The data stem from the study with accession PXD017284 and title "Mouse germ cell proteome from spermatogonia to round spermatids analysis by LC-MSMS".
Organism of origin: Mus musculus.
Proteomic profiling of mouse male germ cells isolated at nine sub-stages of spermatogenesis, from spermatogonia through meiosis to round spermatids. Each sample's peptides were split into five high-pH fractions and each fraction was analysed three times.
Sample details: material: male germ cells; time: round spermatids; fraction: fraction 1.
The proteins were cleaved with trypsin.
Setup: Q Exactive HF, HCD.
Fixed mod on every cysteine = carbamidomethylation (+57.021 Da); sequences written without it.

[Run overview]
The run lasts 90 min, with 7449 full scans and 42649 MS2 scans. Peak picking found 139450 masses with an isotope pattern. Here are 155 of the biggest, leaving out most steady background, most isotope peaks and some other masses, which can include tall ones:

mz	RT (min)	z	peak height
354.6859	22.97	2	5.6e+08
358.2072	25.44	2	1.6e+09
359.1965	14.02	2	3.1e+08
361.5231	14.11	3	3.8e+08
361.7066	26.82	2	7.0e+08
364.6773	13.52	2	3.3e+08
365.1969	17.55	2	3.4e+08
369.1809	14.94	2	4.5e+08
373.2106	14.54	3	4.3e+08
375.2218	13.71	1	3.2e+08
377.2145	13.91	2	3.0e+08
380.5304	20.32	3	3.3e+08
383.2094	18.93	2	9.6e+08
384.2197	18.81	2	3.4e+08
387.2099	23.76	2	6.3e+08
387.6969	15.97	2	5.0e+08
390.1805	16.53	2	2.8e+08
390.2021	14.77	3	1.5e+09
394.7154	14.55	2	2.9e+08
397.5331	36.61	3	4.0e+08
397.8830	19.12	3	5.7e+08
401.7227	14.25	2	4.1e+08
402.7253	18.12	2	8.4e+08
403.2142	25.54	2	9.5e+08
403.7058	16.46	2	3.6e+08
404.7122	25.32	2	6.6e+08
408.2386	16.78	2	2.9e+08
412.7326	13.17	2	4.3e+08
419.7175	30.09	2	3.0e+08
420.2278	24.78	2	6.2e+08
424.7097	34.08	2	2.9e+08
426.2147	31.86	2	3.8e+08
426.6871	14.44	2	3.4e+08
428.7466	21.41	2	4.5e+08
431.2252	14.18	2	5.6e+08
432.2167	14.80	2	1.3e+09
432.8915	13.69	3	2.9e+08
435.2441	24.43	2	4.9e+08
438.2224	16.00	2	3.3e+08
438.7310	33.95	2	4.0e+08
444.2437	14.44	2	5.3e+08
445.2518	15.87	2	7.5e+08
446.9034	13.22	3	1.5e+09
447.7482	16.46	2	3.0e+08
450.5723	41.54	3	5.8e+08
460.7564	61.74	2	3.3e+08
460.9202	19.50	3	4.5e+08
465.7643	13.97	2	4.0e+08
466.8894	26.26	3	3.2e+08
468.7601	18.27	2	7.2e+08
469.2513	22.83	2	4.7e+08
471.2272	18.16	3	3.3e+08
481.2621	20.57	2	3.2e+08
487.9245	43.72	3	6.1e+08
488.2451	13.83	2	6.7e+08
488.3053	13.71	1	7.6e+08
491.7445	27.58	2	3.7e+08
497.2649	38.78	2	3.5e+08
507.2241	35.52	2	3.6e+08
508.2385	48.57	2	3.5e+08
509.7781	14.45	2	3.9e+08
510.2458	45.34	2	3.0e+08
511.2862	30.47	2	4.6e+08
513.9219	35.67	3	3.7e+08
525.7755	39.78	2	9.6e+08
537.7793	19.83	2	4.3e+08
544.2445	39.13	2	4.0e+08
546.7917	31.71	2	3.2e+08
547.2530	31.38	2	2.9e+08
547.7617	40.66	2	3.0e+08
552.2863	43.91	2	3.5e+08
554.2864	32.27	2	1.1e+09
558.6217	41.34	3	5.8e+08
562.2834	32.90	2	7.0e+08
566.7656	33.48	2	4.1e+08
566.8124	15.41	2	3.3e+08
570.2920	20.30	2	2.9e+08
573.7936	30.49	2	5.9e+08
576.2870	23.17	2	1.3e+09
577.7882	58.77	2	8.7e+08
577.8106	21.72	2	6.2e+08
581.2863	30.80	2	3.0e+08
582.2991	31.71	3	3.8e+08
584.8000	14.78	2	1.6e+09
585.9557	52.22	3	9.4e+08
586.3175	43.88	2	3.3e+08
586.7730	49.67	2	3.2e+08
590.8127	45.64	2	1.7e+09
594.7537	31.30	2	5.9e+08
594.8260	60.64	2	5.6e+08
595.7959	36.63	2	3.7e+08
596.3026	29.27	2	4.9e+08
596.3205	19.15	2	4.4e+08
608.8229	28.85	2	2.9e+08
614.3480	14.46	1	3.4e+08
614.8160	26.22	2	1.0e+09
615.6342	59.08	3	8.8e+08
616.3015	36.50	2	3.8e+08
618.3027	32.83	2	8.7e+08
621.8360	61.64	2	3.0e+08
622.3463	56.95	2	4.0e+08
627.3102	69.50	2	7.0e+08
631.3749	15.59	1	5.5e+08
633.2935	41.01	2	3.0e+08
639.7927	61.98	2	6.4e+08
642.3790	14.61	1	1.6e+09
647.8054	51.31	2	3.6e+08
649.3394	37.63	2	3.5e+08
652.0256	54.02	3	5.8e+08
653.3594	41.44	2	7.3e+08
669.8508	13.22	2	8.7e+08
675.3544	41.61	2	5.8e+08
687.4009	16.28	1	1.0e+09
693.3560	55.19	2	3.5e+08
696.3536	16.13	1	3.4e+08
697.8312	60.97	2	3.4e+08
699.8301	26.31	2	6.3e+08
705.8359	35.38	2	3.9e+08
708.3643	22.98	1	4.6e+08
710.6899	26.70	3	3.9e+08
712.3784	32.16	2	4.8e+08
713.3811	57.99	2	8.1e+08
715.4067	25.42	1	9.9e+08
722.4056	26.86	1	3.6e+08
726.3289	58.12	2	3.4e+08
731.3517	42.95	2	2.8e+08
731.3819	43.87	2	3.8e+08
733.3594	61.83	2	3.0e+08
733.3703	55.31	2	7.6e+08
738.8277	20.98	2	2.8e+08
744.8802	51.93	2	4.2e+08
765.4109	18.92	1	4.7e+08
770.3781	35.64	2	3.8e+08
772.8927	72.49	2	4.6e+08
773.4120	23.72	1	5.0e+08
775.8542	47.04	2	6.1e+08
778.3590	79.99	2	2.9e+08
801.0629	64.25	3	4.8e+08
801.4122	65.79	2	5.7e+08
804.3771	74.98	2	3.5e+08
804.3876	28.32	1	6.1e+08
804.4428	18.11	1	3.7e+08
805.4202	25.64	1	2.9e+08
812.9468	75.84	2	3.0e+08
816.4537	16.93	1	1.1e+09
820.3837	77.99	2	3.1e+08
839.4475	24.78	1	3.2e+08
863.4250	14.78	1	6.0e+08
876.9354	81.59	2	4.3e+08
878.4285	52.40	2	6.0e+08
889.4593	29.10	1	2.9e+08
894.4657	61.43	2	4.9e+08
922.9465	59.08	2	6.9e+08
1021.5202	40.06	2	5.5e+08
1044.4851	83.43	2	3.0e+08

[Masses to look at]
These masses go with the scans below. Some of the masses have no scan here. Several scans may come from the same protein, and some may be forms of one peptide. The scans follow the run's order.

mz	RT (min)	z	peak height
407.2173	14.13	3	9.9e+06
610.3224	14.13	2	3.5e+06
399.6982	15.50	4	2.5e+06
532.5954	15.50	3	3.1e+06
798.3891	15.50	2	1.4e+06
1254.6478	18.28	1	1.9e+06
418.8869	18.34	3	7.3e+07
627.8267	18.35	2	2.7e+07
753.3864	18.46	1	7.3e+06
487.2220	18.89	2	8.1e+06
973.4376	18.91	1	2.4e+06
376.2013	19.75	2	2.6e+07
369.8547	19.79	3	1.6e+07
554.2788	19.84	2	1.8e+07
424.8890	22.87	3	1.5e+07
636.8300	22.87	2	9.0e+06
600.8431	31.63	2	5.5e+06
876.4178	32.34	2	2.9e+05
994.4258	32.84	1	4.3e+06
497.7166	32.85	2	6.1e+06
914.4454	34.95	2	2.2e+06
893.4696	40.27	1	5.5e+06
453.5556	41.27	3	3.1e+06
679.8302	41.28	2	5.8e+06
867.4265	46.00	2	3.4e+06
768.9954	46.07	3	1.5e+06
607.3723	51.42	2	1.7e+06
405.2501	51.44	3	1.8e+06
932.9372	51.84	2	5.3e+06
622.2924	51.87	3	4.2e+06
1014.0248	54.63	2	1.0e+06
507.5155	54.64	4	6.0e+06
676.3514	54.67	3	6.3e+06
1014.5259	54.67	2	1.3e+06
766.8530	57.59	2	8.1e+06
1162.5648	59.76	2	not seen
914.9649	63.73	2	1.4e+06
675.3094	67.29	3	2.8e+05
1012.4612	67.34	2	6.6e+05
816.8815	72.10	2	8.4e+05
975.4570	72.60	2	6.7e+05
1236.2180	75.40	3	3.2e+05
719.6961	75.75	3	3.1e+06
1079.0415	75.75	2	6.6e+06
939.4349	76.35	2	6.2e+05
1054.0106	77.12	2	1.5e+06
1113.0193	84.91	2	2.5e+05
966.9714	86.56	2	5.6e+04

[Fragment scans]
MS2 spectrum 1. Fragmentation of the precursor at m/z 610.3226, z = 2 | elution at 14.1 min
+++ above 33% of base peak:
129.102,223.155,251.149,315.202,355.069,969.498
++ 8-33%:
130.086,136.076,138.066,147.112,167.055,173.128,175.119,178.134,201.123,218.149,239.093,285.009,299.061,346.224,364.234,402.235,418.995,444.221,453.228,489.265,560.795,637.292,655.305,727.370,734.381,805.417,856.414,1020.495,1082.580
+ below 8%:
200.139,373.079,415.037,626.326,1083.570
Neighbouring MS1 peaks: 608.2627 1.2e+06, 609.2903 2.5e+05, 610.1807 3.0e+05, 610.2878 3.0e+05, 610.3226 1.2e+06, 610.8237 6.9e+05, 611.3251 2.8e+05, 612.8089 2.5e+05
Matched peaks: 223.155 (a2); 251.149 (b2); 969.498 (y9); 129.102 (y1-H2O); 315.202 (y3); 147.112 (y1); 1082.580 (y10); 346.224 (b3-H2O); 130.086 (y1-NH3); 856.414 (y8); 201.123 (y2-NH3); 444.221 (b8-H2O^2); 489.265 (y5); 402.235 (y4); 727.370 (y7); 218.149 (y2); 364.234 (b3); 453.228 (b8^2); 626.326 (y6); 200.139 (y2-H2O)
Proposed peptide: HLLETHSSPAK
How sure: high, 99%
Source protein: Aftiphilin (Aftph, Q80WT5)

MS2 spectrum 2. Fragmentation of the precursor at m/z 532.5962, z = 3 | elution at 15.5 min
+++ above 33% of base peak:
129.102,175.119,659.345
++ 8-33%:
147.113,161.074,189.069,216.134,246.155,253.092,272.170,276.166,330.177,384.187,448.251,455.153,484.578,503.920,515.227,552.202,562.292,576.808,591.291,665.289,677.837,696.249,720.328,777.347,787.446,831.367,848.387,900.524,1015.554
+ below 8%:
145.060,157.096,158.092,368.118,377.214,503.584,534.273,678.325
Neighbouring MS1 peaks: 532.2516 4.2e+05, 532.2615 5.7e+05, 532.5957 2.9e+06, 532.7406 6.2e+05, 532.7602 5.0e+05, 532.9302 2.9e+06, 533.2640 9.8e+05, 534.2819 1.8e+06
Matched peaks: 659.345 (y6); 175.119 (y1); 562.292 (y5); 330.177 (y6^2); 448.251 (y4); 253.092 (internal DH); 576.808 (y10^2); 276.166 (y2); 484.578 (y13^3); 552.202 (internal PSDHD); 677.837 (y12^2); 787.446 (y7); 900.524 (y8); 665.289 (internal PSDHDL); 1015.554 (y9); 384.187 (internal PNAT); 455.153 (internal SDHD); 503.920 (y14^3 M+1); 503.584 (y14^3); 145.060 (b2); 158.092 (y1-NH3); 368.118 (internal DHD); 377.214 (y3)
Proposed peptide: SGPSDHDLKPNATTR
How sure: high, 99%
Source protein: Phosphatidylinositol 3-kinase catalytic subunit type 3 (Pik3c3, Q6PF93)

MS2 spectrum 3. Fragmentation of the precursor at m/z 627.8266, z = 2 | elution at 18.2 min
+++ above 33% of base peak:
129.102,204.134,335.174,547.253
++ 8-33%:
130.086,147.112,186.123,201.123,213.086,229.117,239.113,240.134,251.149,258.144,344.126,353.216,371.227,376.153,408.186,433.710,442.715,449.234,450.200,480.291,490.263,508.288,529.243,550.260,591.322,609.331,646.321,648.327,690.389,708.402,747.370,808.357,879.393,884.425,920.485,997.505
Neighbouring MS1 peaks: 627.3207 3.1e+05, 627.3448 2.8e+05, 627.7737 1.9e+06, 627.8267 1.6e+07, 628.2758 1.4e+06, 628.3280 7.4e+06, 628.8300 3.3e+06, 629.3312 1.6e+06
Matched peaks: 547.253 (y5); 335.174 (y3); 129.102 (y1-H2O); 204.134 (y2); 747.370 (y7); 147.112 (y1); 708.402 (b6); 884.425 (y8); 508.288 (b4); 130.086 (y1-NH3); 240.134 (b2-H2O); 251.149 (internal IH); 213.086 (internal PD); 646.321 (y6); 371.227 (b3); 186.123 (y2-H2O); 920.485 (b8); 690.389 (b6-H2O); 353.216 (b3-H2O); 201.123 (internal TV); 442.715 (y8^2); 480.291 (a4); 997.505 (y9); 529.243 (y5-H2O); 239.113 (internal HT); 433.710 (y8-H2O^2); 591.322 (b5-H2O); 258.144 (b2); 344.126 (internal PDM); 609.331 (b5); 450.200 (y4)
Proposed peptide: KEIHTVPDMGK
How sure: high, 99%
Source protein: Serine/threonine-protein phosphatase 2A activator (Ptpa, P58389)

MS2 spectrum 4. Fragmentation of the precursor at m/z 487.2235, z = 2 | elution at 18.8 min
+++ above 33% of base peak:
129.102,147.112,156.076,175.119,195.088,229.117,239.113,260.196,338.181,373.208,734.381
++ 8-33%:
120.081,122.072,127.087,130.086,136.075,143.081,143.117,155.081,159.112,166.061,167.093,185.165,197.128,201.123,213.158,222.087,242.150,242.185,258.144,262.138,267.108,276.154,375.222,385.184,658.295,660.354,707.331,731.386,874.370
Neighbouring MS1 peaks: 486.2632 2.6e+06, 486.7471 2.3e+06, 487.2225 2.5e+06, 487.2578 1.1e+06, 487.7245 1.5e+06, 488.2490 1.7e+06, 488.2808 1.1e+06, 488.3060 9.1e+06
Matched peaks: 156.076 (y1); 159.112 (a2); 385.184 (y3); 267.108 (y2-NH3); 874.370 (y7); 658.295 (y5)
Proposed peptide: VSECLTQH
How sure: fairly high, 90%
Source protein: Izumo sperm-egg fusion protein 4 (Izumo4, D3Z690)

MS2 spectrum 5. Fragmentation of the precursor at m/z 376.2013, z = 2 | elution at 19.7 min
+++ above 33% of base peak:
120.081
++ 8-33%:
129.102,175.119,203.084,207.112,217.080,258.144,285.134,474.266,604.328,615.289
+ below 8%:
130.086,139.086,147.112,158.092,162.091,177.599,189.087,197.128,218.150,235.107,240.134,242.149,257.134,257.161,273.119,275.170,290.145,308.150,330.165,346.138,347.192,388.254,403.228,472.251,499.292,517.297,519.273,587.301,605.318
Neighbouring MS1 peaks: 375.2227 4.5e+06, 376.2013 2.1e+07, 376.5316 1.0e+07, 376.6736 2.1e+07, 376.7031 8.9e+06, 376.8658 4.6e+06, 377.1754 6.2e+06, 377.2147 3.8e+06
Matched peaks: 120.081 (imm F); 129.102 (y1-H2O); 147.112 (y1); 130.086 (y1-NH3); 218.150 (y2)
Proposed peptide: VTDAFAK
How sure: low, 45%
Next best: another sequence or form [low, 55%]
Source protein: Aftiphilin (Aftph, Q80WT5), if the peptide is right

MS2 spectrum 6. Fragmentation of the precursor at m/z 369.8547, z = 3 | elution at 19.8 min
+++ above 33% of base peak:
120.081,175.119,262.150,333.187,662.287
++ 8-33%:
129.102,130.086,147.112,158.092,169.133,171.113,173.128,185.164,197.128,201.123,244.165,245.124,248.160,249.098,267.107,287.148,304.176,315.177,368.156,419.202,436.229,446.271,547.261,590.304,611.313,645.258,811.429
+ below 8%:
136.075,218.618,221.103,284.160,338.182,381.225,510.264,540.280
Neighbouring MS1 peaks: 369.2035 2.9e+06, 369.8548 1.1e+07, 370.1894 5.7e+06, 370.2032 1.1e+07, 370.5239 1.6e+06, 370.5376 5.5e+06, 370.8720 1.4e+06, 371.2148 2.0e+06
Matched peaks: 333.187 (y3); 662.287 (b5); 120.081 (imm F); 175.119 (y1); 262.150 (y2); 287.148 (b2-NH3); 446.271 (y4); 419.202 (b3); 158.092 (y1-NH3); 245.124 (y2-NH3); 547.261 (b4); 645.258 (b5-NH3); 304.176 (b2); 315.177 (y3-H2O)
Proposed peptide: FRDQDLASR
How sure: high, 99%
Source protein: Putative RNA-binding protein Luc7-like 2 (Luc7l2, Q7TNC4)

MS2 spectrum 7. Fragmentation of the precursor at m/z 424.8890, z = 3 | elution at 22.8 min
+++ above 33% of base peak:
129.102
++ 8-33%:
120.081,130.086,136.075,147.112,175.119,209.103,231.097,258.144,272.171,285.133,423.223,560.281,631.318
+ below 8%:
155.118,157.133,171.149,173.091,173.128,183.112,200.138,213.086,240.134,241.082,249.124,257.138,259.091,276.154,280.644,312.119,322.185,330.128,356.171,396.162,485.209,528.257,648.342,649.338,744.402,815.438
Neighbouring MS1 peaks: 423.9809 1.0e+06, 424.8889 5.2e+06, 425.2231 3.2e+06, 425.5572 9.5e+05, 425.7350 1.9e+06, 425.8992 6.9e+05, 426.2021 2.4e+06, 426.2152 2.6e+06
Matched peaks: 129.102 (y1-H2O); 147.112 (y1); 130.086 (y1-NH3); 631.318 (y5); 120.081 (imm F); 423.223 (y3); 560.281 (y4); 258.144 (y2-H2O); 356.171 (internal AHF); 815.438 (y7); 200.138 (b2); 280.644 (y4^2); 276.154 (y2); 183.112 (b2-NH3); 744.402 (y6); 312.119 (internal EEA-H2O); 528.257 (y9-H2O^2); 330.128 (internal EEA); 322.185 (internal LAH)
Proposed peptide: AKEEALAHFEK
How sure: high, 99%
Source protein: E3 ubiquitin-protein ligase Trim36 (Trim36, Q80WG7)

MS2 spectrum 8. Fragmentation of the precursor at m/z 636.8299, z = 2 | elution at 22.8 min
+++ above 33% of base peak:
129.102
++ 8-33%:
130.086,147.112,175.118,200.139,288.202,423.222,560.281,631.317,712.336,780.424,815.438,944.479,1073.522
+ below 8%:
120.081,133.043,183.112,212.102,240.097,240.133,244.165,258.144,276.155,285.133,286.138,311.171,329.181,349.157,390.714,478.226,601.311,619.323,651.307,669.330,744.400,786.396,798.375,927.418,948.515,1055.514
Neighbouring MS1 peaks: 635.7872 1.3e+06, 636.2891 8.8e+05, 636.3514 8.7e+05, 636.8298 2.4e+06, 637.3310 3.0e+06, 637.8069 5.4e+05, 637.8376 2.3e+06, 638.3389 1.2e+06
Same neutral mass as scan 7, at another charge and at about the same time. Shared peaks include scan 7's b2, y1, y2, y3, y4, y5, y6 and y7.
Matched peaks: 129.102 (y1-H2O); 1073.522 (y9); 200.139 (b2); 147.112 (y1); 560.281 (y4); 631.317 (y5); 944.479 (y8); 815.438 (y7); 423.222 (y3); 130.086 (y1-NH3); 744.400 (y6); 329.181 (b3); 258.144 (y2-H2O); 1055.514 (y9-H2O); 120.081 (imm F); 311.171 (b3-H2O); 285.133 (internal HF); 601.311 (y10^2); 276.155 (y2); 183.112 (b2-NH3)
Proposed peptide: AKEEALAHFEK
How sure: high, 99%
Source protein: E3 ubiquitin-protein ligase Trim36 (Trim36, Q80WG7)

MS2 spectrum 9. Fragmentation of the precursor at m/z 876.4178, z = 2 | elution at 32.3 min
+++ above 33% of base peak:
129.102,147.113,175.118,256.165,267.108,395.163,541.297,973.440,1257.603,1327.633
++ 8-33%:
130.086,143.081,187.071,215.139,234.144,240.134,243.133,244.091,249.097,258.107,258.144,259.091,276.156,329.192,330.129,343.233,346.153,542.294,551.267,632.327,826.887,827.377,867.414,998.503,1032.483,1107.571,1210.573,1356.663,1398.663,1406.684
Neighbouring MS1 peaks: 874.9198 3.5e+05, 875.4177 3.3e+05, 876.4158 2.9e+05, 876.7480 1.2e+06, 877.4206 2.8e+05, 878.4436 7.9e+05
Matched peaks: 129.102 (y1-H2O); 147.113 (y1); 234.144 (y2); 346.153 (b3); 867.414 (parent-H2O^2); 551.267 (y5); 1210.573 (y12); 130.086 (y1-NH3); 1406.684 (y14)
Proposed peptide: KGCPVTAATSDLTSESK
How sure: low, 50%
Next best: another sequence or form [low, 50%]
Source protein: Holocytochrome c-type synthase (Hccs, P53702), if the peptide is right

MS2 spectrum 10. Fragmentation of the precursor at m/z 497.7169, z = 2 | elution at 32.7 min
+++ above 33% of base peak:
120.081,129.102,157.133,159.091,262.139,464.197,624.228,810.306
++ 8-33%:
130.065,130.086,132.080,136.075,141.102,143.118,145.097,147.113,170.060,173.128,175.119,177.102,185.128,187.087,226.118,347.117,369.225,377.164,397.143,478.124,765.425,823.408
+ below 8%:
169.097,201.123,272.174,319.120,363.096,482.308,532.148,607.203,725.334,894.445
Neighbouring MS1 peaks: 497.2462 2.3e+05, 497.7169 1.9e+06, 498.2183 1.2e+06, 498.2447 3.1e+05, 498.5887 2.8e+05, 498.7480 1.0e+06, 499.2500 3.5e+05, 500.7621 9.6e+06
Matched peaks: 159.091 (imm W); 157.133 (a2); 624.228 (y5); 810.306 (y6); 262.139 (y2); 464.197 (y4); 129.102 (y1-H2O); 147.113 (y1); 130.086 (y1-NH3); 397.143 (y6-NH3^2); 185.128 (b2); 478.124 (internal CSDD); 377.164 (y3); 347.117 (internal WC); 363.096 (internal CSD); 607.203 (y5-NH3); 319.120 (internal WC-CO)
Proposed peptide: ALWCSDDK
How sure: high, 99%
Source protein: Serine-threonine kinase receptor-associated protein (Strap, Q9Z1Z2)

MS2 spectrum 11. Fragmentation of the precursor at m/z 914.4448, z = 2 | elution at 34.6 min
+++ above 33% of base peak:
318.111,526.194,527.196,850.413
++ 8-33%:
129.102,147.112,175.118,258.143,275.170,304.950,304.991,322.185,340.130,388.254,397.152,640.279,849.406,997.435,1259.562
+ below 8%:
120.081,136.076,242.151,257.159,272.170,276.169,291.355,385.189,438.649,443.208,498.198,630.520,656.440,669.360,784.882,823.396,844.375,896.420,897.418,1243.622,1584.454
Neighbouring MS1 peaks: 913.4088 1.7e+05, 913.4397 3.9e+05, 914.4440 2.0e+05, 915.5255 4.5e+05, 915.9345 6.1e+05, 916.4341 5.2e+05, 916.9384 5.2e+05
Matched peaks: none made
Proposed peptide: none found

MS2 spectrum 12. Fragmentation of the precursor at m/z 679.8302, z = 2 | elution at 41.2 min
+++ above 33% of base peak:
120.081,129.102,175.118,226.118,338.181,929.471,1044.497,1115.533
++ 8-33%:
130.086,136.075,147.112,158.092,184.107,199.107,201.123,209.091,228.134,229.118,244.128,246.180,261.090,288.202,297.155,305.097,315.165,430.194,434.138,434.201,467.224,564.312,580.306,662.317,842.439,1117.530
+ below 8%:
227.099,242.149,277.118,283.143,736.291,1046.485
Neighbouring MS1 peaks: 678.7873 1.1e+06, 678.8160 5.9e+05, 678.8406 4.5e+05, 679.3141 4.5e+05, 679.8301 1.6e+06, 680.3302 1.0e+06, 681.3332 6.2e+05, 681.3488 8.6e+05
Matched peaks: 1115.533 (y9); 1044.497 (y8); 175.118 (y1); 929.471 (y7); 226.118 (b2-H2O); 338.181 (y2); 136.075 (imm Y); 244.128 (b2); 842.439 (y6); 315.165 (b3); 580.306 (y4); 297.155 (b3-H2O); 430.194 (b4); 158.092 (y1-NH3); 467.224 (y3); 227.099 (b2-NH3)
Proposed peptide: DKADSYVLEYR
How sure: high, 99%
Source protein: E3 ubiquitin-protein ligase Trim36 (Trim36, Q80WG7)

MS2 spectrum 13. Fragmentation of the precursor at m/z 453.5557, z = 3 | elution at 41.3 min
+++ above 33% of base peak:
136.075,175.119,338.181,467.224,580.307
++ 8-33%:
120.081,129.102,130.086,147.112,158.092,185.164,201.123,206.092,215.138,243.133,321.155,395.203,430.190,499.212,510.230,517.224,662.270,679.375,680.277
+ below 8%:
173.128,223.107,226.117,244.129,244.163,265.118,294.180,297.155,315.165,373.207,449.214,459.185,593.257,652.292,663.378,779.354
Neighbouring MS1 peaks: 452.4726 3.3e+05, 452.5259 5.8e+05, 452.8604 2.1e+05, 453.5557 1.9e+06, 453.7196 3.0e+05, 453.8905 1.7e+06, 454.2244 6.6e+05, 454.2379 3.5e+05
The same neutral mass as scan 12, in a different charge state and at about the same time. Shared peaks include that scan's b2, b3, b4, y1, y2, y3 and y4.
Matched peaks: 580.307 (y4); 136.075 (imm Y); 338.181 (y2); 467.224 (y3); 175.119 (y1); 679.375 (y5); 158.092 (y1-NH3); 321.155 (y2-NH3); 430.190 (b4); 517.224 (b5); 215.138 (internal LE-CO); 243.133 (internal LE); 662.270 (b6-H2O); 499.212 (b5-H2O); 226.117 (b2-H2O); 449.214 (y3-H2O); 315.165 (b3); 297.155 (b3-H2O); 779.354 (b7); 244.129 (b2)
Proposed peptide: DKADSYVLEYR
How sure: high, 99%
Source protein: E3 ubiquitin-protein ligase Trim36 (Trim36, Q80WG7)

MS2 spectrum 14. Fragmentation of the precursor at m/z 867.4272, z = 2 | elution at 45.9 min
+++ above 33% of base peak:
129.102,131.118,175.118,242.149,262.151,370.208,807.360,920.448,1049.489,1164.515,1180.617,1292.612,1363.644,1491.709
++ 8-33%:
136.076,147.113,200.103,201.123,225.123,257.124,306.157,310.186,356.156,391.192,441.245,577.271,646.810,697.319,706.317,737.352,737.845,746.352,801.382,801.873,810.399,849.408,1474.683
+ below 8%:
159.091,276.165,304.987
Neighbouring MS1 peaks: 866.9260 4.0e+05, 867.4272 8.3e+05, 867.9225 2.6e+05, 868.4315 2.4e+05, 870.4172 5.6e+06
Matched peaks: 1164.515 (y9); 242.149 (b2); 1292.612 (y10); 1363.644 (y11); 807.360 (y6); 262.151 (y2); 370.208 (b3); 1049.489 (y8); 1491.709 (y12); 175.118 (y1); 920.448 (y7); 577.271 (y4); 737.845 (y12-NH3^2); 225.123 (b2-NH3); 1474.683 (y12-NH3); 737.352 (y12-H2O^2); 706.317 (y5); 391.192 (y3); 257.124 (internal QQ); 441.245 (b4); 746.352 (y12^2); 801.873 (y13-NH3^2); 200.103 (internal QA); 801.382 (y13-H2O^2); 646.810 (y10^2); 159.091 (imm W)
Proposed peptide: LQQAKDEITEWESR isolated at M+1
How sure: high, 99%
Source protein: Sorting nexin-1 (Snx1, Q9WV80)

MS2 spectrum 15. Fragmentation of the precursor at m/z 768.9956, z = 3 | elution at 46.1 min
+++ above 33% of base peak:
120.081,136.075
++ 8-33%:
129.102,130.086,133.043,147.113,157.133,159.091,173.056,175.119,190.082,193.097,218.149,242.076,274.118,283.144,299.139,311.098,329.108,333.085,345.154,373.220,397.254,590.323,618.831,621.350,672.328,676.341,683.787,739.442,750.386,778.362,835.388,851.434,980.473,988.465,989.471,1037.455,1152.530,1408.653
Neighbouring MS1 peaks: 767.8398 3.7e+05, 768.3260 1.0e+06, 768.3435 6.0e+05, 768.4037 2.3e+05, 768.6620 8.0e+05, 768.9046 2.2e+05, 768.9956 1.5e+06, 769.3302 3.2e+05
Matched peaks: 120.081 (imm F); 133.043 (imm C(cam)); 129.102 (y1-H2O); 147.113 (y1); 333.085 (b3); 851.434 (y7); 980.473 (y8); 621.350 (y5); 173.056 (b2); 778.362 (y13^2); 1408.653 (y12); 130.086 (y1-NH3); 159.091 (imm W); 397.254 (y3); 750.386 (y6); 345.154 (internal SWA)
Proposed peptide: DGCSWAAFGDQQETESHHLK isolated at M+2
How sure: high, 99%
Source protein: Aftiphilin (Aftph, Q80WT5)

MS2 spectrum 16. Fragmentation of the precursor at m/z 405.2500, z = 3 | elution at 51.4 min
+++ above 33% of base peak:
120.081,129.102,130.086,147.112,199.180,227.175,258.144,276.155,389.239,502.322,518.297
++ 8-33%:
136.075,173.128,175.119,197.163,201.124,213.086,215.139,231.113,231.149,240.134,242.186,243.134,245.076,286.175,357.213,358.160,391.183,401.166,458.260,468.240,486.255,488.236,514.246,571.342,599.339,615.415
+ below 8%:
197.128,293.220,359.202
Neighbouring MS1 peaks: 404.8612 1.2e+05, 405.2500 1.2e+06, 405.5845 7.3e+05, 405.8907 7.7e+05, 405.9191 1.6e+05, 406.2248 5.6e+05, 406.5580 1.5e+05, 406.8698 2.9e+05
Matched peaks: 129.102 (y1-H2O); 258.144 (y2-H2O); 276.155 (y2); 147.112 (y1); 502.322 (y4); 389.239 (y3); 199.180 (internal IL-CO); 130.086 (y1-NH3); 227.175 (internal IL); 486.255 (b4); 599.339 (b5); 245.076 (internal DE); 358.160 (internal DEI); 243.134 (internal EI); 571.342 (a5); 215.139 (internal EI-CO); 357.213 (b3); 242.186 (b2); 468.240 (b4-H2O); 458.260 (a4)
Proposed peptide: LKDEILLIEK
How sure: high, 99%
Source protein: Sorting nexin-25 (Snx25, Q3ZT31)

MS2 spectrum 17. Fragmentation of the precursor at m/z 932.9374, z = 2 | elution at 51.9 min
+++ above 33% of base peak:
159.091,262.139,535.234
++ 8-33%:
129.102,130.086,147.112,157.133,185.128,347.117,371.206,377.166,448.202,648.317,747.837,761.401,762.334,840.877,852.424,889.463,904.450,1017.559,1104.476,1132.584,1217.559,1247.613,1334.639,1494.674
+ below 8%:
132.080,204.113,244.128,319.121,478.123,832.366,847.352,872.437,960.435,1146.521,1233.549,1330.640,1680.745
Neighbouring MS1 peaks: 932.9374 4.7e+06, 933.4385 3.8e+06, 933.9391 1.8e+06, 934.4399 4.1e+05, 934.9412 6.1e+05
Compared with scan 10, this peptide measures about 870.44 Da heavier. The peaks in common include scan 10's b2, y1, y2 and y3. Shifted by that mass: scan 10's y4 to 1334.639 (y12 here), y5 to 1494.674 (y13 here), y6 to 1680.745 (y14 here).
Matched peaks: 159.091 (imm W); 262.139 (y2); 535.234 (y5); 648.317 (y6); 1334.639 (y12); 840.877 (y14^2); 1494.674 (y13); 377.166 (y3); 157.133 (a2); 747.837 (y13^2); 448.202 (y4); 147.112 (y1); 129.102 (y1-H2O); 761.401 (y7); 371.206 (b3); 1017.559 (y9); 1104.476 (b9); 185.128 (b2); 1247.613 (y11); 1217.559 (b10); 1132.584 (y10); 889.463 (y8); 130.086 (y1-NH3); 347.117 (internal WC); 832.366 (y14-NH3^2); 478.123 (internal CSDD); 1680.745 (y14); 244.128 (y2-H2O); 319.121 (internal WC-CO); 872.437 (y8-NH3); 1330.640 (b11)
Proposed peptide: ALWCSDDKQILSADDK
How sure: high, 99%
Source protein: Serine-threonine kinase receptor-associated protein (Strap, Q9Z1Z2)

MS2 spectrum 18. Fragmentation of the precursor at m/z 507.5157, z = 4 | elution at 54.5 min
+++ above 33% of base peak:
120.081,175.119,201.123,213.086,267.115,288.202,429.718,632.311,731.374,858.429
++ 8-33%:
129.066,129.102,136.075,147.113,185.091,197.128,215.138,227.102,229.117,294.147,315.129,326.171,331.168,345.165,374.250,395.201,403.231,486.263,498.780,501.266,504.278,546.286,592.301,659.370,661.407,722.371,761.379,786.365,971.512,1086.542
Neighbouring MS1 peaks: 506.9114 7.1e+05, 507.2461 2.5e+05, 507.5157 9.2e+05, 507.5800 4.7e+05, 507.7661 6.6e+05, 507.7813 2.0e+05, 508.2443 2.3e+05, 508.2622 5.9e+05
Matched peaks: 858.429 (y7); 632.311 (b6); 731.374 (b7); 175.119 (y1); 429.718 (y7^2); 592.301 (y10^2); 326.171 (internal LPD); 501.266 (b5); 761.379 (y6); 971.512 (y8); 486.263 (y8^2); 1086.542 (y9); 395.201 (y10^3); 374.250 (y3)
Proposed peptide: KGESVMVLPDLPEEEAKR
How sure: high, 99%
Source protein: Peroxiredoxin-6 (Prdx6b, Q8BG37)

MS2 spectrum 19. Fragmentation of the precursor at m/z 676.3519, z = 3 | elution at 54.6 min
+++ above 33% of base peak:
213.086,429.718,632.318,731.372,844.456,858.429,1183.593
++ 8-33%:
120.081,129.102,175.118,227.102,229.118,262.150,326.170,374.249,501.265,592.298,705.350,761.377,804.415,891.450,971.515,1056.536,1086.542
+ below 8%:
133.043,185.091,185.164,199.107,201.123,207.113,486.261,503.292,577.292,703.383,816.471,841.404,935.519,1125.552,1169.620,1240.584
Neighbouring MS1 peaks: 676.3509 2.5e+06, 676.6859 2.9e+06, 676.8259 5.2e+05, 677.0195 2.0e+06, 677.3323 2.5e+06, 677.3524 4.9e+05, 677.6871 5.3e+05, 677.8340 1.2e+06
Same neutral mass as scan 18, at another charge and at about the same time. Recurring here: that scan's y3, y6, y7, y7^2, y8, y8^2, y9 and y10^2.
Matched peaks: 858.429 (y7); 213.086 (internal PD); 731.372 (b7); 429.718 (y7^2); 844.456 (b8); 1183.593 (y10); 1056.536 (b10); 761.377 (y6); 175.118 (y1); 326.170 (internal LPD); 971.515 (y8); 501.265 (b5); 227.102 (internal PE); 1086.542 (y9); 592.298 (y10^2); 229.118 (internal DL); 374.249 (y3); 503.292 (y4); 185.091 (internal PD-CO); 199.107 (internal PE-CO); 486.261 (y8^2); 1169.620 (b11); 201.123 (internal DL-CO); 703.383 (a7); 841.404 (y7-NH3)
Proposed peptide: KGESVMVLPDLPEEEAKR
How sure: high, 99%
Source protein: Peroxiredoxin-6 (Prdx6b, Q8BG37)

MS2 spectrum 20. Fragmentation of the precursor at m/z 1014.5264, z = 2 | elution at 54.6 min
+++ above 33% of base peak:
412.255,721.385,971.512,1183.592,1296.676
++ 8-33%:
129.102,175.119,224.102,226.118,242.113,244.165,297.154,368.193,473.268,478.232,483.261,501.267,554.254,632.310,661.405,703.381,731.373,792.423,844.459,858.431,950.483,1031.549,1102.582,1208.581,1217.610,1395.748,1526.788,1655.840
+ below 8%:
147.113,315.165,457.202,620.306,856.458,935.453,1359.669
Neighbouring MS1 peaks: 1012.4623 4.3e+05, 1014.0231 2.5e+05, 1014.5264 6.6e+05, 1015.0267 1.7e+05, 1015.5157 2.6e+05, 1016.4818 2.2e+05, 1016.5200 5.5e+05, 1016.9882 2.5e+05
Matched peaks: 1183.592 (y10); 1296.676 (y11); 971.512 (y8); 844.459 (b8); 731.373 (b7); 1526.788 (y13); 1395.748 (y12); 175.119 (y1); 297.154 (b3-H2O); 632.310 (b6); 703.381 (a7); 501.267 (b5); 858.431 (y7); 473.268 (a5); 315.165 (b3)
Proposed peptide: KGESVMVLPDLPEEEAKR isolated at M+1
How sure: fairly high, 90%
Source protein: Peroxiredoxin-6 (Prdx6b, Q8BG37)

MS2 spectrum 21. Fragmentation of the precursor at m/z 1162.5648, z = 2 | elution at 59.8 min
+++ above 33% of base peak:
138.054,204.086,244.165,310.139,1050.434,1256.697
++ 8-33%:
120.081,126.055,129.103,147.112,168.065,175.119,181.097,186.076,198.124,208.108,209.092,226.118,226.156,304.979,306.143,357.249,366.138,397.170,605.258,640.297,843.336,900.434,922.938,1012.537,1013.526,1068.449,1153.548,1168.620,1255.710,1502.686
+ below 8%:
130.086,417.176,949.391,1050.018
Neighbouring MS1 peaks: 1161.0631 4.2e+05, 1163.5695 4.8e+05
Matched peaks: 244.165 (y2); 310.139 (internal PPD); 1256.697 (y11); 1050.434 (b10-H2O); 120.081 (imm F); 129.103 (y1-H2O); 209.092 (b2-NH3); 605.258 (b6-NH3); 147.112 (y1); 397.170 (internal PPDS); 198.124 (a2); 640.297 (internal PPTTQN(deam)); 1068.449 (b10); 226.156 (y2-H2O); 357.249 (y3); 306.143 (b3-NH3); 208.108 (b2-H2O); 226.118 (b2); 1050.018 (y19^2); 130.086 (y1-NH3); 949.391 (b9-H2O)
Proposed peptide: QPPPDSSEETPPTTQN(deam)FIIPK
How sure: fairly high, 85%
Next best: another sequence or form [very low, 15%]
Source protein: Serine/threonine-protein phosphatase 2A activator (Ptpa, P58389)

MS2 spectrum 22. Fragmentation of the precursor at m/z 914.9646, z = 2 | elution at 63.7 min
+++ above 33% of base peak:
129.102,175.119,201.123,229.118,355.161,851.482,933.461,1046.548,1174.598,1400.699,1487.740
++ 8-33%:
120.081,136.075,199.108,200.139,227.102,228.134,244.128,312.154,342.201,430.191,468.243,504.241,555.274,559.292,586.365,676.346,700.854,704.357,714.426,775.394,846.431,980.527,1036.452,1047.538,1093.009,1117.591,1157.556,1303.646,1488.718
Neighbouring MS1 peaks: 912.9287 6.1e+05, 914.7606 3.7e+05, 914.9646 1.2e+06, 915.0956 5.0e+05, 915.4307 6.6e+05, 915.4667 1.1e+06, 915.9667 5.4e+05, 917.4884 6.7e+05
Matched peaks: 1400.699 (y13); 933.461 (y9); 229.118 (b2); 201.123 (a2); 1046.548 (y10); 355.161 (internal PEQ); 175.119 (y1); 1487.740 (y14); 1174.598 (y11); 846.431 (y8); 700.854 (y13^2); 775.394 (y7); 704.357 (y6); 227.102 (internal PE); 1303.646 (y12); 342.201 (b3); 504.241 (y4); 199.108 (internal PE-CO); 468.243 (internal PEQL); 555.274 (internal PEQLS)
Proposed peptide: VEISPEQLSAASIEAER
How sure: high, 99%
Source protein: Lys-63-specific deubiquitinase BRCC36-like (Brcc3dc, Q7M757)
Likely also present: DAKDKLESEMEDAYHEHQANLLR [z=3] - 430.191 (b4); 586.365 (y5); 714.426 (y6); 851.482 (y7); 980.527 (y8); 1117.591 (y9)

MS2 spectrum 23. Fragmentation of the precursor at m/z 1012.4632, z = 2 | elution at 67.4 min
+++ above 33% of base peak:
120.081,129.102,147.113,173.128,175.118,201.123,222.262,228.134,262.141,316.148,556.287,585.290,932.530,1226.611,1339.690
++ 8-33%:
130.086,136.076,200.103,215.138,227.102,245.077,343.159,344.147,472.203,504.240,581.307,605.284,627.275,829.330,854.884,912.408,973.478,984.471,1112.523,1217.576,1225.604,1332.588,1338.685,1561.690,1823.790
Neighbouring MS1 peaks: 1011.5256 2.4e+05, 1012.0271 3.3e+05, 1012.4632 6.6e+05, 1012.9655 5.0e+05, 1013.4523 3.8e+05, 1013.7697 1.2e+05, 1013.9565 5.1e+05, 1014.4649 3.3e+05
Matched peaks: 173.128 (a2); 129.102 (y1-H2O); 316.148 (b3); 201.123 (b2); 147.113 (y1); 262.141 (y2); 120.081 (imm F); 504.240 (y5); 605.284 (y6); 1561.690 (y14); 136.076 (imm Y); 1332.588 (y12); 130.086 (y1-NH3); 215.138 (internal LT); 912.408 (y16^2); 854.884 (y15^2); 1823.790 (y16); 829.330 (b7)
Proposed peptide: TVDFTQDSNYLLTGGQDK with a sodium ion in place of a proton (+21.982 Da); the site is not settled
How sure: fairly high, 90%
Source protein: Serine-threonine kinase receptor-associated protein (Strap, Q9Z1Z2)

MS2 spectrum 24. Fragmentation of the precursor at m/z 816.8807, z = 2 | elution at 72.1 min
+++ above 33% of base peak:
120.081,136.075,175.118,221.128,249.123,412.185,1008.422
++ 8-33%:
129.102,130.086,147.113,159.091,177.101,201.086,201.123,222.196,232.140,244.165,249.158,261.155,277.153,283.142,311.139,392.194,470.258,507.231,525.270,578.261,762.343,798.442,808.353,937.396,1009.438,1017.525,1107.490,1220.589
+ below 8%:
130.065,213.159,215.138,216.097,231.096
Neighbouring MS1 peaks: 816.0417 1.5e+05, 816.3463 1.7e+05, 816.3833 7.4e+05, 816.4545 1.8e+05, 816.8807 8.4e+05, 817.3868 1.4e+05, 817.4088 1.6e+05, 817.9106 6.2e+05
Matched peaks: 249.123 (b2); 221.128 (a2); 136.075 (imm Y); 412.185 (b3); 120.081 (imm F); 1008.422 (y9); 1107.490 (y10); 129.102 (y1-H2O); 277.153 (internal YL); 249.158 (internal YL-CO); 937.396 (y8); 261.155 (y2); 578.261 (y5); 808.353 (y7); 392.194 (y3); 1220.589 (y11); 147.113 (y1); 525.270 (b4); 507.231 (y4); 283.142 (internal FY-CO); 130.086 (y1-NH3); 201.086 (internal AE); 311.139 (internal FY); 213.159 (internal LV); 231.096 (internal ET)
Proposed peptide: TFYLVAETEADMNK isolated at M+1
How sure: high, 99%
Source protein: GRB2-associated-binding protein 2 (Gab2, Q9Z1S8)

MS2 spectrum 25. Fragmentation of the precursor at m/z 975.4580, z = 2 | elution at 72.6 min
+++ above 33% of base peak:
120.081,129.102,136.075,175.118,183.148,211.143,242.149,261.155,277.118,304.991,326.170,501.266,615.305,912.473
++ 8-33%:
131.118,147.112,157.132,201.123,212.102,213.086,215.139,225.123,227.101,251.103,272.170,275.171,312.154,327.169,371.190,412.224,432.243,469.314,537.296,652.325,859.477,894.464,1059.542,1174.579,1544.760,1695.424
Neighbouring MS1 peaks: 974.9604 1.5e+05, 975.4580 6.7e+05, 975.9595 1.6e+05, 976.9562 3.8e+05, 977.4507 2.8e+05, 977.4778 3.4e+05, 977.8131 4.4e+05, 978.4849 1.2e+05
Matched peaks: 912.473 (y9); 242.149 (b2); 129.102 (y1-H2O); 501.266 (y5); 120.081 (imm F); 615.305 (y6); 277.118 (internal FE); 147.112 (y1); 1059.542 (y10); 225.123 (b2-NH3); 894.464 (y9-H2O); 1174.579 (y11); 275.171 (y3); 201.123 (internal SL); 212.102 (internal NP); 227.101 (internal PE)
Proposed peptide: LQFEEEDFPSLNPEAGK
How sure: high, 98%
Source protein: Vasculin-like protein 1 (Gpbp1l1, Q6NZP2)

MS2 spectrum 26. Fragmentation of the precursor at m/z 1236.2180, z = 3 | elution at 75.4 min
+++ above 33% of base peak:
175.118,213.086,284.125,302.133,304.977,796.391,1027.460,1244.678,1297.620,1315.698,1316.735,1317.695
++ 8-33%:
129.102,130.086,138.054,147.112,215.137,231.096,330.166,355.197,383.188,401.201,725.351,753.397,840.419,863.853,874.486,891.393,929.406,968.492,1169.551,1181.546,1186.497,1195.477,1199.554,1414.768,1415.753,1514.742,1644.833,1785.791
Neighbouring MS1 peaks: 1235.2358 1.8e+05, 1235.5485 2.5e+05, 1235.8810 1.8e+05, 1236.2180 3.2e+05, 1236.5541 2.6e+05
Matched peaks: 284.125 (b3-H2O); 302.133 (b3); 1027.460 (y23^2); 1297.620 (y14); 213.086 (b2-H2O); 383.188 (b4-H2O); 147.112 (y1); 129.102 (y1-H2O); 231.096 (b2); 401.201 (b4); 330.166 (internal DLT); 968.492 (y10); 840.419 (y8); 1785.791 (y20); 130.086 (y1-NH3); 1169.551 (y12); 753.397 (y7)
Proposed peptide: ETAVMDDLTEVLCSSPGNSGATGDGANSGASGAQNHVK isolated at M+2
How sure: fairly high, 90%
Source protein: MOB kinase activator 2 (Mob2, Q8VI63)

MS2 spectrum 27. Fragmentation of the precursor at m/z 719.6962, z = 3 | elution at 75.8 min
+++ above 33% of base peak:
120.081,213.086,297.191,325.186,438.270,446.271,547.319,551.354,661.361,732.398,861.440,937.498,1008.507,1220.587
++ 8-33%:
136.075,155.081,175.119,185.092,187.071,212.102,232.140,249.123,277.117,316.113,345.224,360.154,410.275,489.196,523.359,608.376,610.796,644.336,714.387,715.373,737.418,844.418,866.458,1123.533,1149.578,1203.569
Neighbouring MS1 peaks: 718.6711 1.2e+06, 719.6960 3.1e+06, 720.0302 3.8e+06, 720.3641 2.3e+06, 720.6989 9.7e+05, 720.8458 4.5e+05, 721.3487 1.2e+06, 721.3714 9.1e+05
Matched peaks: 732.398 (y7); 120.081 (imm F); 661.361 (y6); 213.086 (internal PD); 438.270 (b5); 325.186 (b4); 1220.587 (y11); 551.354 (b6); 861.440 (y8); 446.271 (y4); 547.319 (y5); 937.498 (b10); 1008.507 (y9); 297.191 (a4); 866.458 (b9); 1149.578 (b12); 232.140 (y2); 212.102 (b3); 187.071 (internal GE); 410.275 (a5); 1123.533 (y10); 175.119 (y1); 737.418 (b8); 715.373 (y7-NH3); 360.154 (internal PDF); 345.224 (y3); 523.359 (a6); 185.092 (internal PD-CO); 489.196 (internal PDFE); 277.117 (internal FE); 644.336 (y6-NH3); 316.113 (internal GEE); 1203.569 (y11-NH3); 844.418 (y8-NH3); 610.796 (y11^2); 714.387 (y7-H2O); 249.123 (internal FE-CO); 608.376 (b7); 155.081 (b2)
Proposed peptide: PGGLLLGEEAPDFEANTTIGR
How sure: high, 99%
Source protein: Peroxiredoxin-6 (Prdx6b, Q8BG37)

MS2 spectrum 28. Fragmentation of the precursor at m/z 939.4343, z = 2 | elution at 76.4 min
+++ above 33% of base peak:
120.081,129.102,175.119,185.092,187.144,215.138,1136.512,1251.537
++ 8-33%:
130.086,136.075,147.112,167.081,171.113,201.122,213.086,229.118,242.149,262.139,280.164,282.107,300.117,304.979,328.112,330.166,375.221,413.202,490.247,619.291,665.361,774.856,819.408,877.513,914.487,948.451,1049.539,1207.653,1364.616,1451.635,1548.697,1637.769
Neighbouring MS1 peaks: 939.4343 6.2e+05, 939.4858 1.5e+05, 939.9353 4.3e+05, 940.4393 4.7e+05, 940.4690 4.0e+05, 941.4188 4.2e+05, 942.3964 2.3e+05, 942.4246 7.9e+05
Matched peaks: 187.144 (a2); 1251.537 (y11); 185.092 (internal PS); 1136.512 (y10); 129.102 (y1-H2O); 215.138 (b2); 147.112 (y1); 330.166 (b3); 1548.697 (y14); 213.086 (internal DP); 130.086 (y1-NH3); 262.139 (y2); 413.202 (internal LDPS); 819.408 (y7); 619.291 (y5); 1451.635 (y13); 282.107 (internal DPS-H2O); 774.856 (y14^2); 300.117 (internal DPS); 201.122 (internal SI); 1364.616 (y12); 167.081 (internal PS-H2O); 948.451 (y8); 375.221 (y3); 229.118 (internal LD); 490.247 (y4)
Proposed peptide: TLDPSIDGMESLEDLDK
How sure: high, 99%
Source protein: Aftiphilin (Aftph, Q80WT5)

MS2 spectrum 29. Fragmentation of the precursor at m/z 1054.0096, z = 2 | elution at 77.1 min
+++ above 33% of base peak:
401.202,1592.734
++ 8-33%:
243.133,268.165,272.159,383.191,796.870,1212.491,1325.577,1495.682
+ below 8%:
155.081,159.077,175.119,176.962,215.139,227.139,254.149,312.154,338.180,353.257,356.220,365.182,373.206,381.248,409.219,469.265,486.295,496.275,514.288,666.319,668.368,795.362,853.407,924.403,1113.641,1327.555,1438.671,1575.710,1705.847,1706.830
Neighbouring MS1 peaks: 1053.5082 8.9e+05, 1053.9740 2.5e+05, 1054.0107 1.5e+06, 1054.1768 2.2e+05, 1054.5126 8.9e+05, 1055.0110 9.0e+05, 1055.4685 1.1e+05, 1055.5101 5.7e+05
Matched peaks: 1592.734 (y13); 401.202 (b4); 1325.577 (y10); 796.870 (y13^2); 272.159 (b3); 1212.491 (y9); 243.133 (internal IE); 383.191 (b4-H2O); 268.165 (internal LPG); 1495.682 (y12); 373.206 (a4); 155.081 (internal PG); 175.119 (y1); 409.219 (y3); 924.403 (y7); 666.319 (y5); 795.362 (y6); 514.288 (b5); 159.077 (b2); 254.149 (b3-H2O); 215.139 (internal IE-CO); 486.295 (a5); 853.407 (y14^2); 381.248 (internal LPGI); 338.180 (y2); 1575.710 (y13-NH3); 356.220 (internal IEL); 1438.671 (y11); 496.275 (b5-H2O)
Proposed peptide: SAIELPGILCQEEQEAYR isolated at M+1
How sure: high, 99%
Source protein: Lys-63-specific deubiquitinase BRCC36-like (Brcc3dc, Q7M757)

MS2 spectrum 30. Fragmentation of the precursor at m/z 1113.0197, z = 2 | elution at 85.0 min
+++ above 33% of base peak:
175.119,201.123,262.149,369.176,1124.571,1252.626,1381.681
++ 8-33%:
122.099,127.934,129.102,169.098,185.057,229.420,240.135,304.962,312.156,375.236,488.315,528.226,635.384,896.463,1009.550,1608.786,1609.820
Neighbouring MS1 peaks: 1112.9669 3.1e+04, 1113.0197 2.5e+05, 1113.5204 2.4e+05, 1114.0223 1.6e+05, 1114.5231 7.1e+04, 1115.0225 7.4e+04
Matched peaks: 1381.681 (y11); 262.149 (y2); 1252.626 (y10); 201.123 (a2); 1124.571 (y9); 175.119 (y1); 1009.550 (y8); 375.236 (y3); 1608.786 (y13); 635.384 (y5); 896.463 (y7); 488.315 (y4)
Proposed peptide: EVSDGENLEQDLCTFLISR
How sure: high, 99%
Source protein: Phosphatidylinositol 3-kinase catalytic subunit type 3 (Pik3c3, Q6PF93)

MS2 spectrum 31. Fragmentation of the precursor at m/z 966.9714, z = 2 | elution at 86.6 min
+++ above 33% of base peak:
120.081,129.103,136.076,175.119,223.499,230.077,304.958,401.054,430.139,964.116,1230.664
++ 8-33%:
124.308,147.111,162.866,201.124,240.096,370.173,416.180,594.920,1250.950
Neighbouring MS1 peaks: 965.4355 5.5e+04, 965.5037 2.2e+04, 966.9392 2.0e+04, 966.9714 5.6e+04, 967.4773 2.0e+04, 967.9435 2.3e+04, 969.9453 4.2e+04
Matched peaks: none made
Proposed peptide: unidentified

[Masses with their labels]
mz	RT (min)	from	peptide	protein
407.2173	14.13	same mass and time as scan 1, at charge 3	HLLETHSSPAK	Aftph
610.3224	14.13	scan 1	HLLETHSSPAK	Aftph
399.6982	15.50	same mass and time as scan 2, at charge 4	SGPSDHDLKPNATTR	Pik3c3
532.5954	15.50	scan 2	SGPSDHDLKPNATTR	Pik3c3
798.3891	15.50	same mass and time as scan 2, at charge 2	SGPSDHDLKPNATTR	Pik3c3
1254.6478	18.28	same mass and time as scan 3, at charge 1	KEIHTVPDMGK	Ptpa
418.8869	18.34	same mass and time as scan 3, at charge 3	KEIHTVPDMGK	Ptpa
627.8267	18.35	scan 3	KEIHTVPDMGK	Ptpa
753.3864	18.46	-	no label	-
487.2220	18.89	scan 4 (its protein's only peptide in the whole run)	VSECLTQH	Izumo4 (rests on one peptide)
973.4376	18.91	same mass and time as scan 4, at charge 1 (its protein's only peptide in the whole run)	VSECLTQH	Izumo4 (rests on one peptide)
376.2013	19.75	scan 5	VTDAFAK (only a guess)	Aftph, if the peptide is right
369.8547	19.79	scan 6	FRDQDLASR	Luc7l2
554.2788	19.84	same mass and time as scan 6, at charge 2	FRDQDLASR	Luc7l2
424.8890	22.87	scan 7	AKEEALAHFEK	Trim36
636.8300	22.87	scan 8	AKEEALAHFEK	Trim36
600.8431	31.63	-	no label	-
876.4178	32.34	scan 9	KGCPVTAATSDLTSESK (uncertain)	Hccs, if the peptide is right
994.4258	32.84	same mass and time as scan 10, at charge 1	ALWCSDDK	Strap
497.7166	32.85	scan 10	ALWCSDDK	Strap
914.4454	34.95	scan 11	no label	-
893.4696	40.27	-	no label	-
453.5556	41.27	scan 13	DKADSYVLEYR	Trim36
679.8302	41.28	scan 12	DKADSYVLEYR	Trim36
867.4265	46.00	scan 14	LQQAKDEITEWESR isolated at M+1	Snx1
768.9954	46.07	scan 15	DGCSWAAFGDQQETESHHLK isolated at M+2	Aftph
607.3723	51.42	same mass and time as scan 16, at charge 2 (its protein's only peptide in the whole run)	LKDEILLIEK	Snx25 (rests on one peptide)
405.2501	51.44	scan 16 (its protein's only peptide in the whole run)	LKDEILLIEK	Snx25 (rests on one peptide)
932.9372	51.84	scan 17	ALWCSDDKQILSADDK	Strap
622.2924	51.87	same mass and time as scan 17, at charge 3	ALWCSDDKQILSADDK	Strap
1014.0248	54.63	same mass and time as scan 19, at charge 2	KGESVMVLPDLPEEEAKR	Prdx6b
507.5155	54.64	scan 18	KGESVMVLPDLPEEEAKR	Prdx6b
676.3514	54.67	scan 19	KGESVMVLPDLPEEEAKR	Prdx6b
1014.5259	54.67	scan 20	KGESVMVLPDLPEEEAKR isolated at M+1	Prdx6b
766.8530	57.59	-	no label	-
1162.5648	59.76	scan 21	QPPPDSSEETPPTTQN(deam)FIIPK	Ptpa
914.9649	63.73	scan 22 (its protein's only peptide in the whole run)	VEISPEQLSAASIEAER	Brcc3dc (rests on one peptide)
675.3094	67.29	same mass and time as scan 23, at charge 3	TVDFTQDSNYLLTGGQDK + a sodium ion in place of a proton (+21.982 Da) (site open)	Strap
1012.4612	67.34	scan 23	TVDFTQDSNYLLTGGQDK with a sodium ion in place of a proton (+21.982 Da) (unlocalised)	Strap
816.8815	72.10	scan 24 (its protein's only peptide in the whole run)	TFYLVAETEADMNK isolated at M+1	Gab2 (rests on one peptide)
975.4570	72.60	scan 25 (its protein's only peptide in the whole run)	LQFEEEDFPSLNPEAGK	Gpbp1l1 (rests on one peptide)
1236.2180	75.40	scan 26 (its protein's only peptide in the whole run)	ETAVMDDLTEVLCSSPGNSGATGDGANSGASGAQNHVK isolated at M+2	Mob2 (rests on one peptide)
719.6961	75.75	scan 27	PGGLLLGEEAPDFEANTTIGR	Prdx6b
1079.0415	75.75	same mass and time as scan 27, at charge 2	PGGLLLGEEAPDFEANTTIGR	Prdx6b
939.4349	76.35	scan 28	TLDPSIDGMESLEDLDK	Aftph
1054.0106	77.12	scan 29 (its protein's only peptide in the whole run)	SAIELPGILCQEEQEAYR isolated at M+1	Brcc3dc (rests on one peptide)
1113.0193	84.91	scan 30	EVSDGENLEQDLCTFLISR	Pik3c3
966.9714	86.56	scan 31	no label	-

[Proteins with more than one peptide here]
- Scans 1, 15 and 28: 3 peptides of Aftiphilin (Aftph, Q80WT5). These scans cover residues 120-136, 577-596 and 673-683 of its 931 residues. Scan 5 may belong here too.
- Scans 2 and 30: 2 peptides of Phosphatidylinositol 3-kinase catalytic subunit type 3 (Pik3c3, Q6PF93). These scans cover residues 279-293 and 464-482 of its 887 residues.
- Scans 3 and 21: 2 peptides of Serine/threonine-protein phosphatase 2A activator (Ptpa, P58389). These scans cover residues 7-38 of its 323 residues.
- Scans 7, 8, 12 and 13: 2 peptides of E3 ubiquitin-protein ligase Trim36 (Trim36, Q80WG7). These scans cover residues 295-305 and 443-453 of its 729 residues.
- Scans 10, 17 and 23: 3 peptides of Serine-threonine kinase receptor-associated protein (Strap, Q9Z1Z2). These scans cover residues 105-122 and 149-164 of its 350 residues.
- Scans 18, 19, 20 and 27: 2 peptides of Peroxiredoxin-6 (Prdx6b, Q8BG37). These scans cover residues 2-22 and 183-200 of its 224 residues.
- Scans 22 and 29: 2 peptides of Lys-63-specific deubiquitinase BRCC36-like (Brcc3dc, Q7M757). These scans cover residues 90-106 and 206-223 of its 291 residues.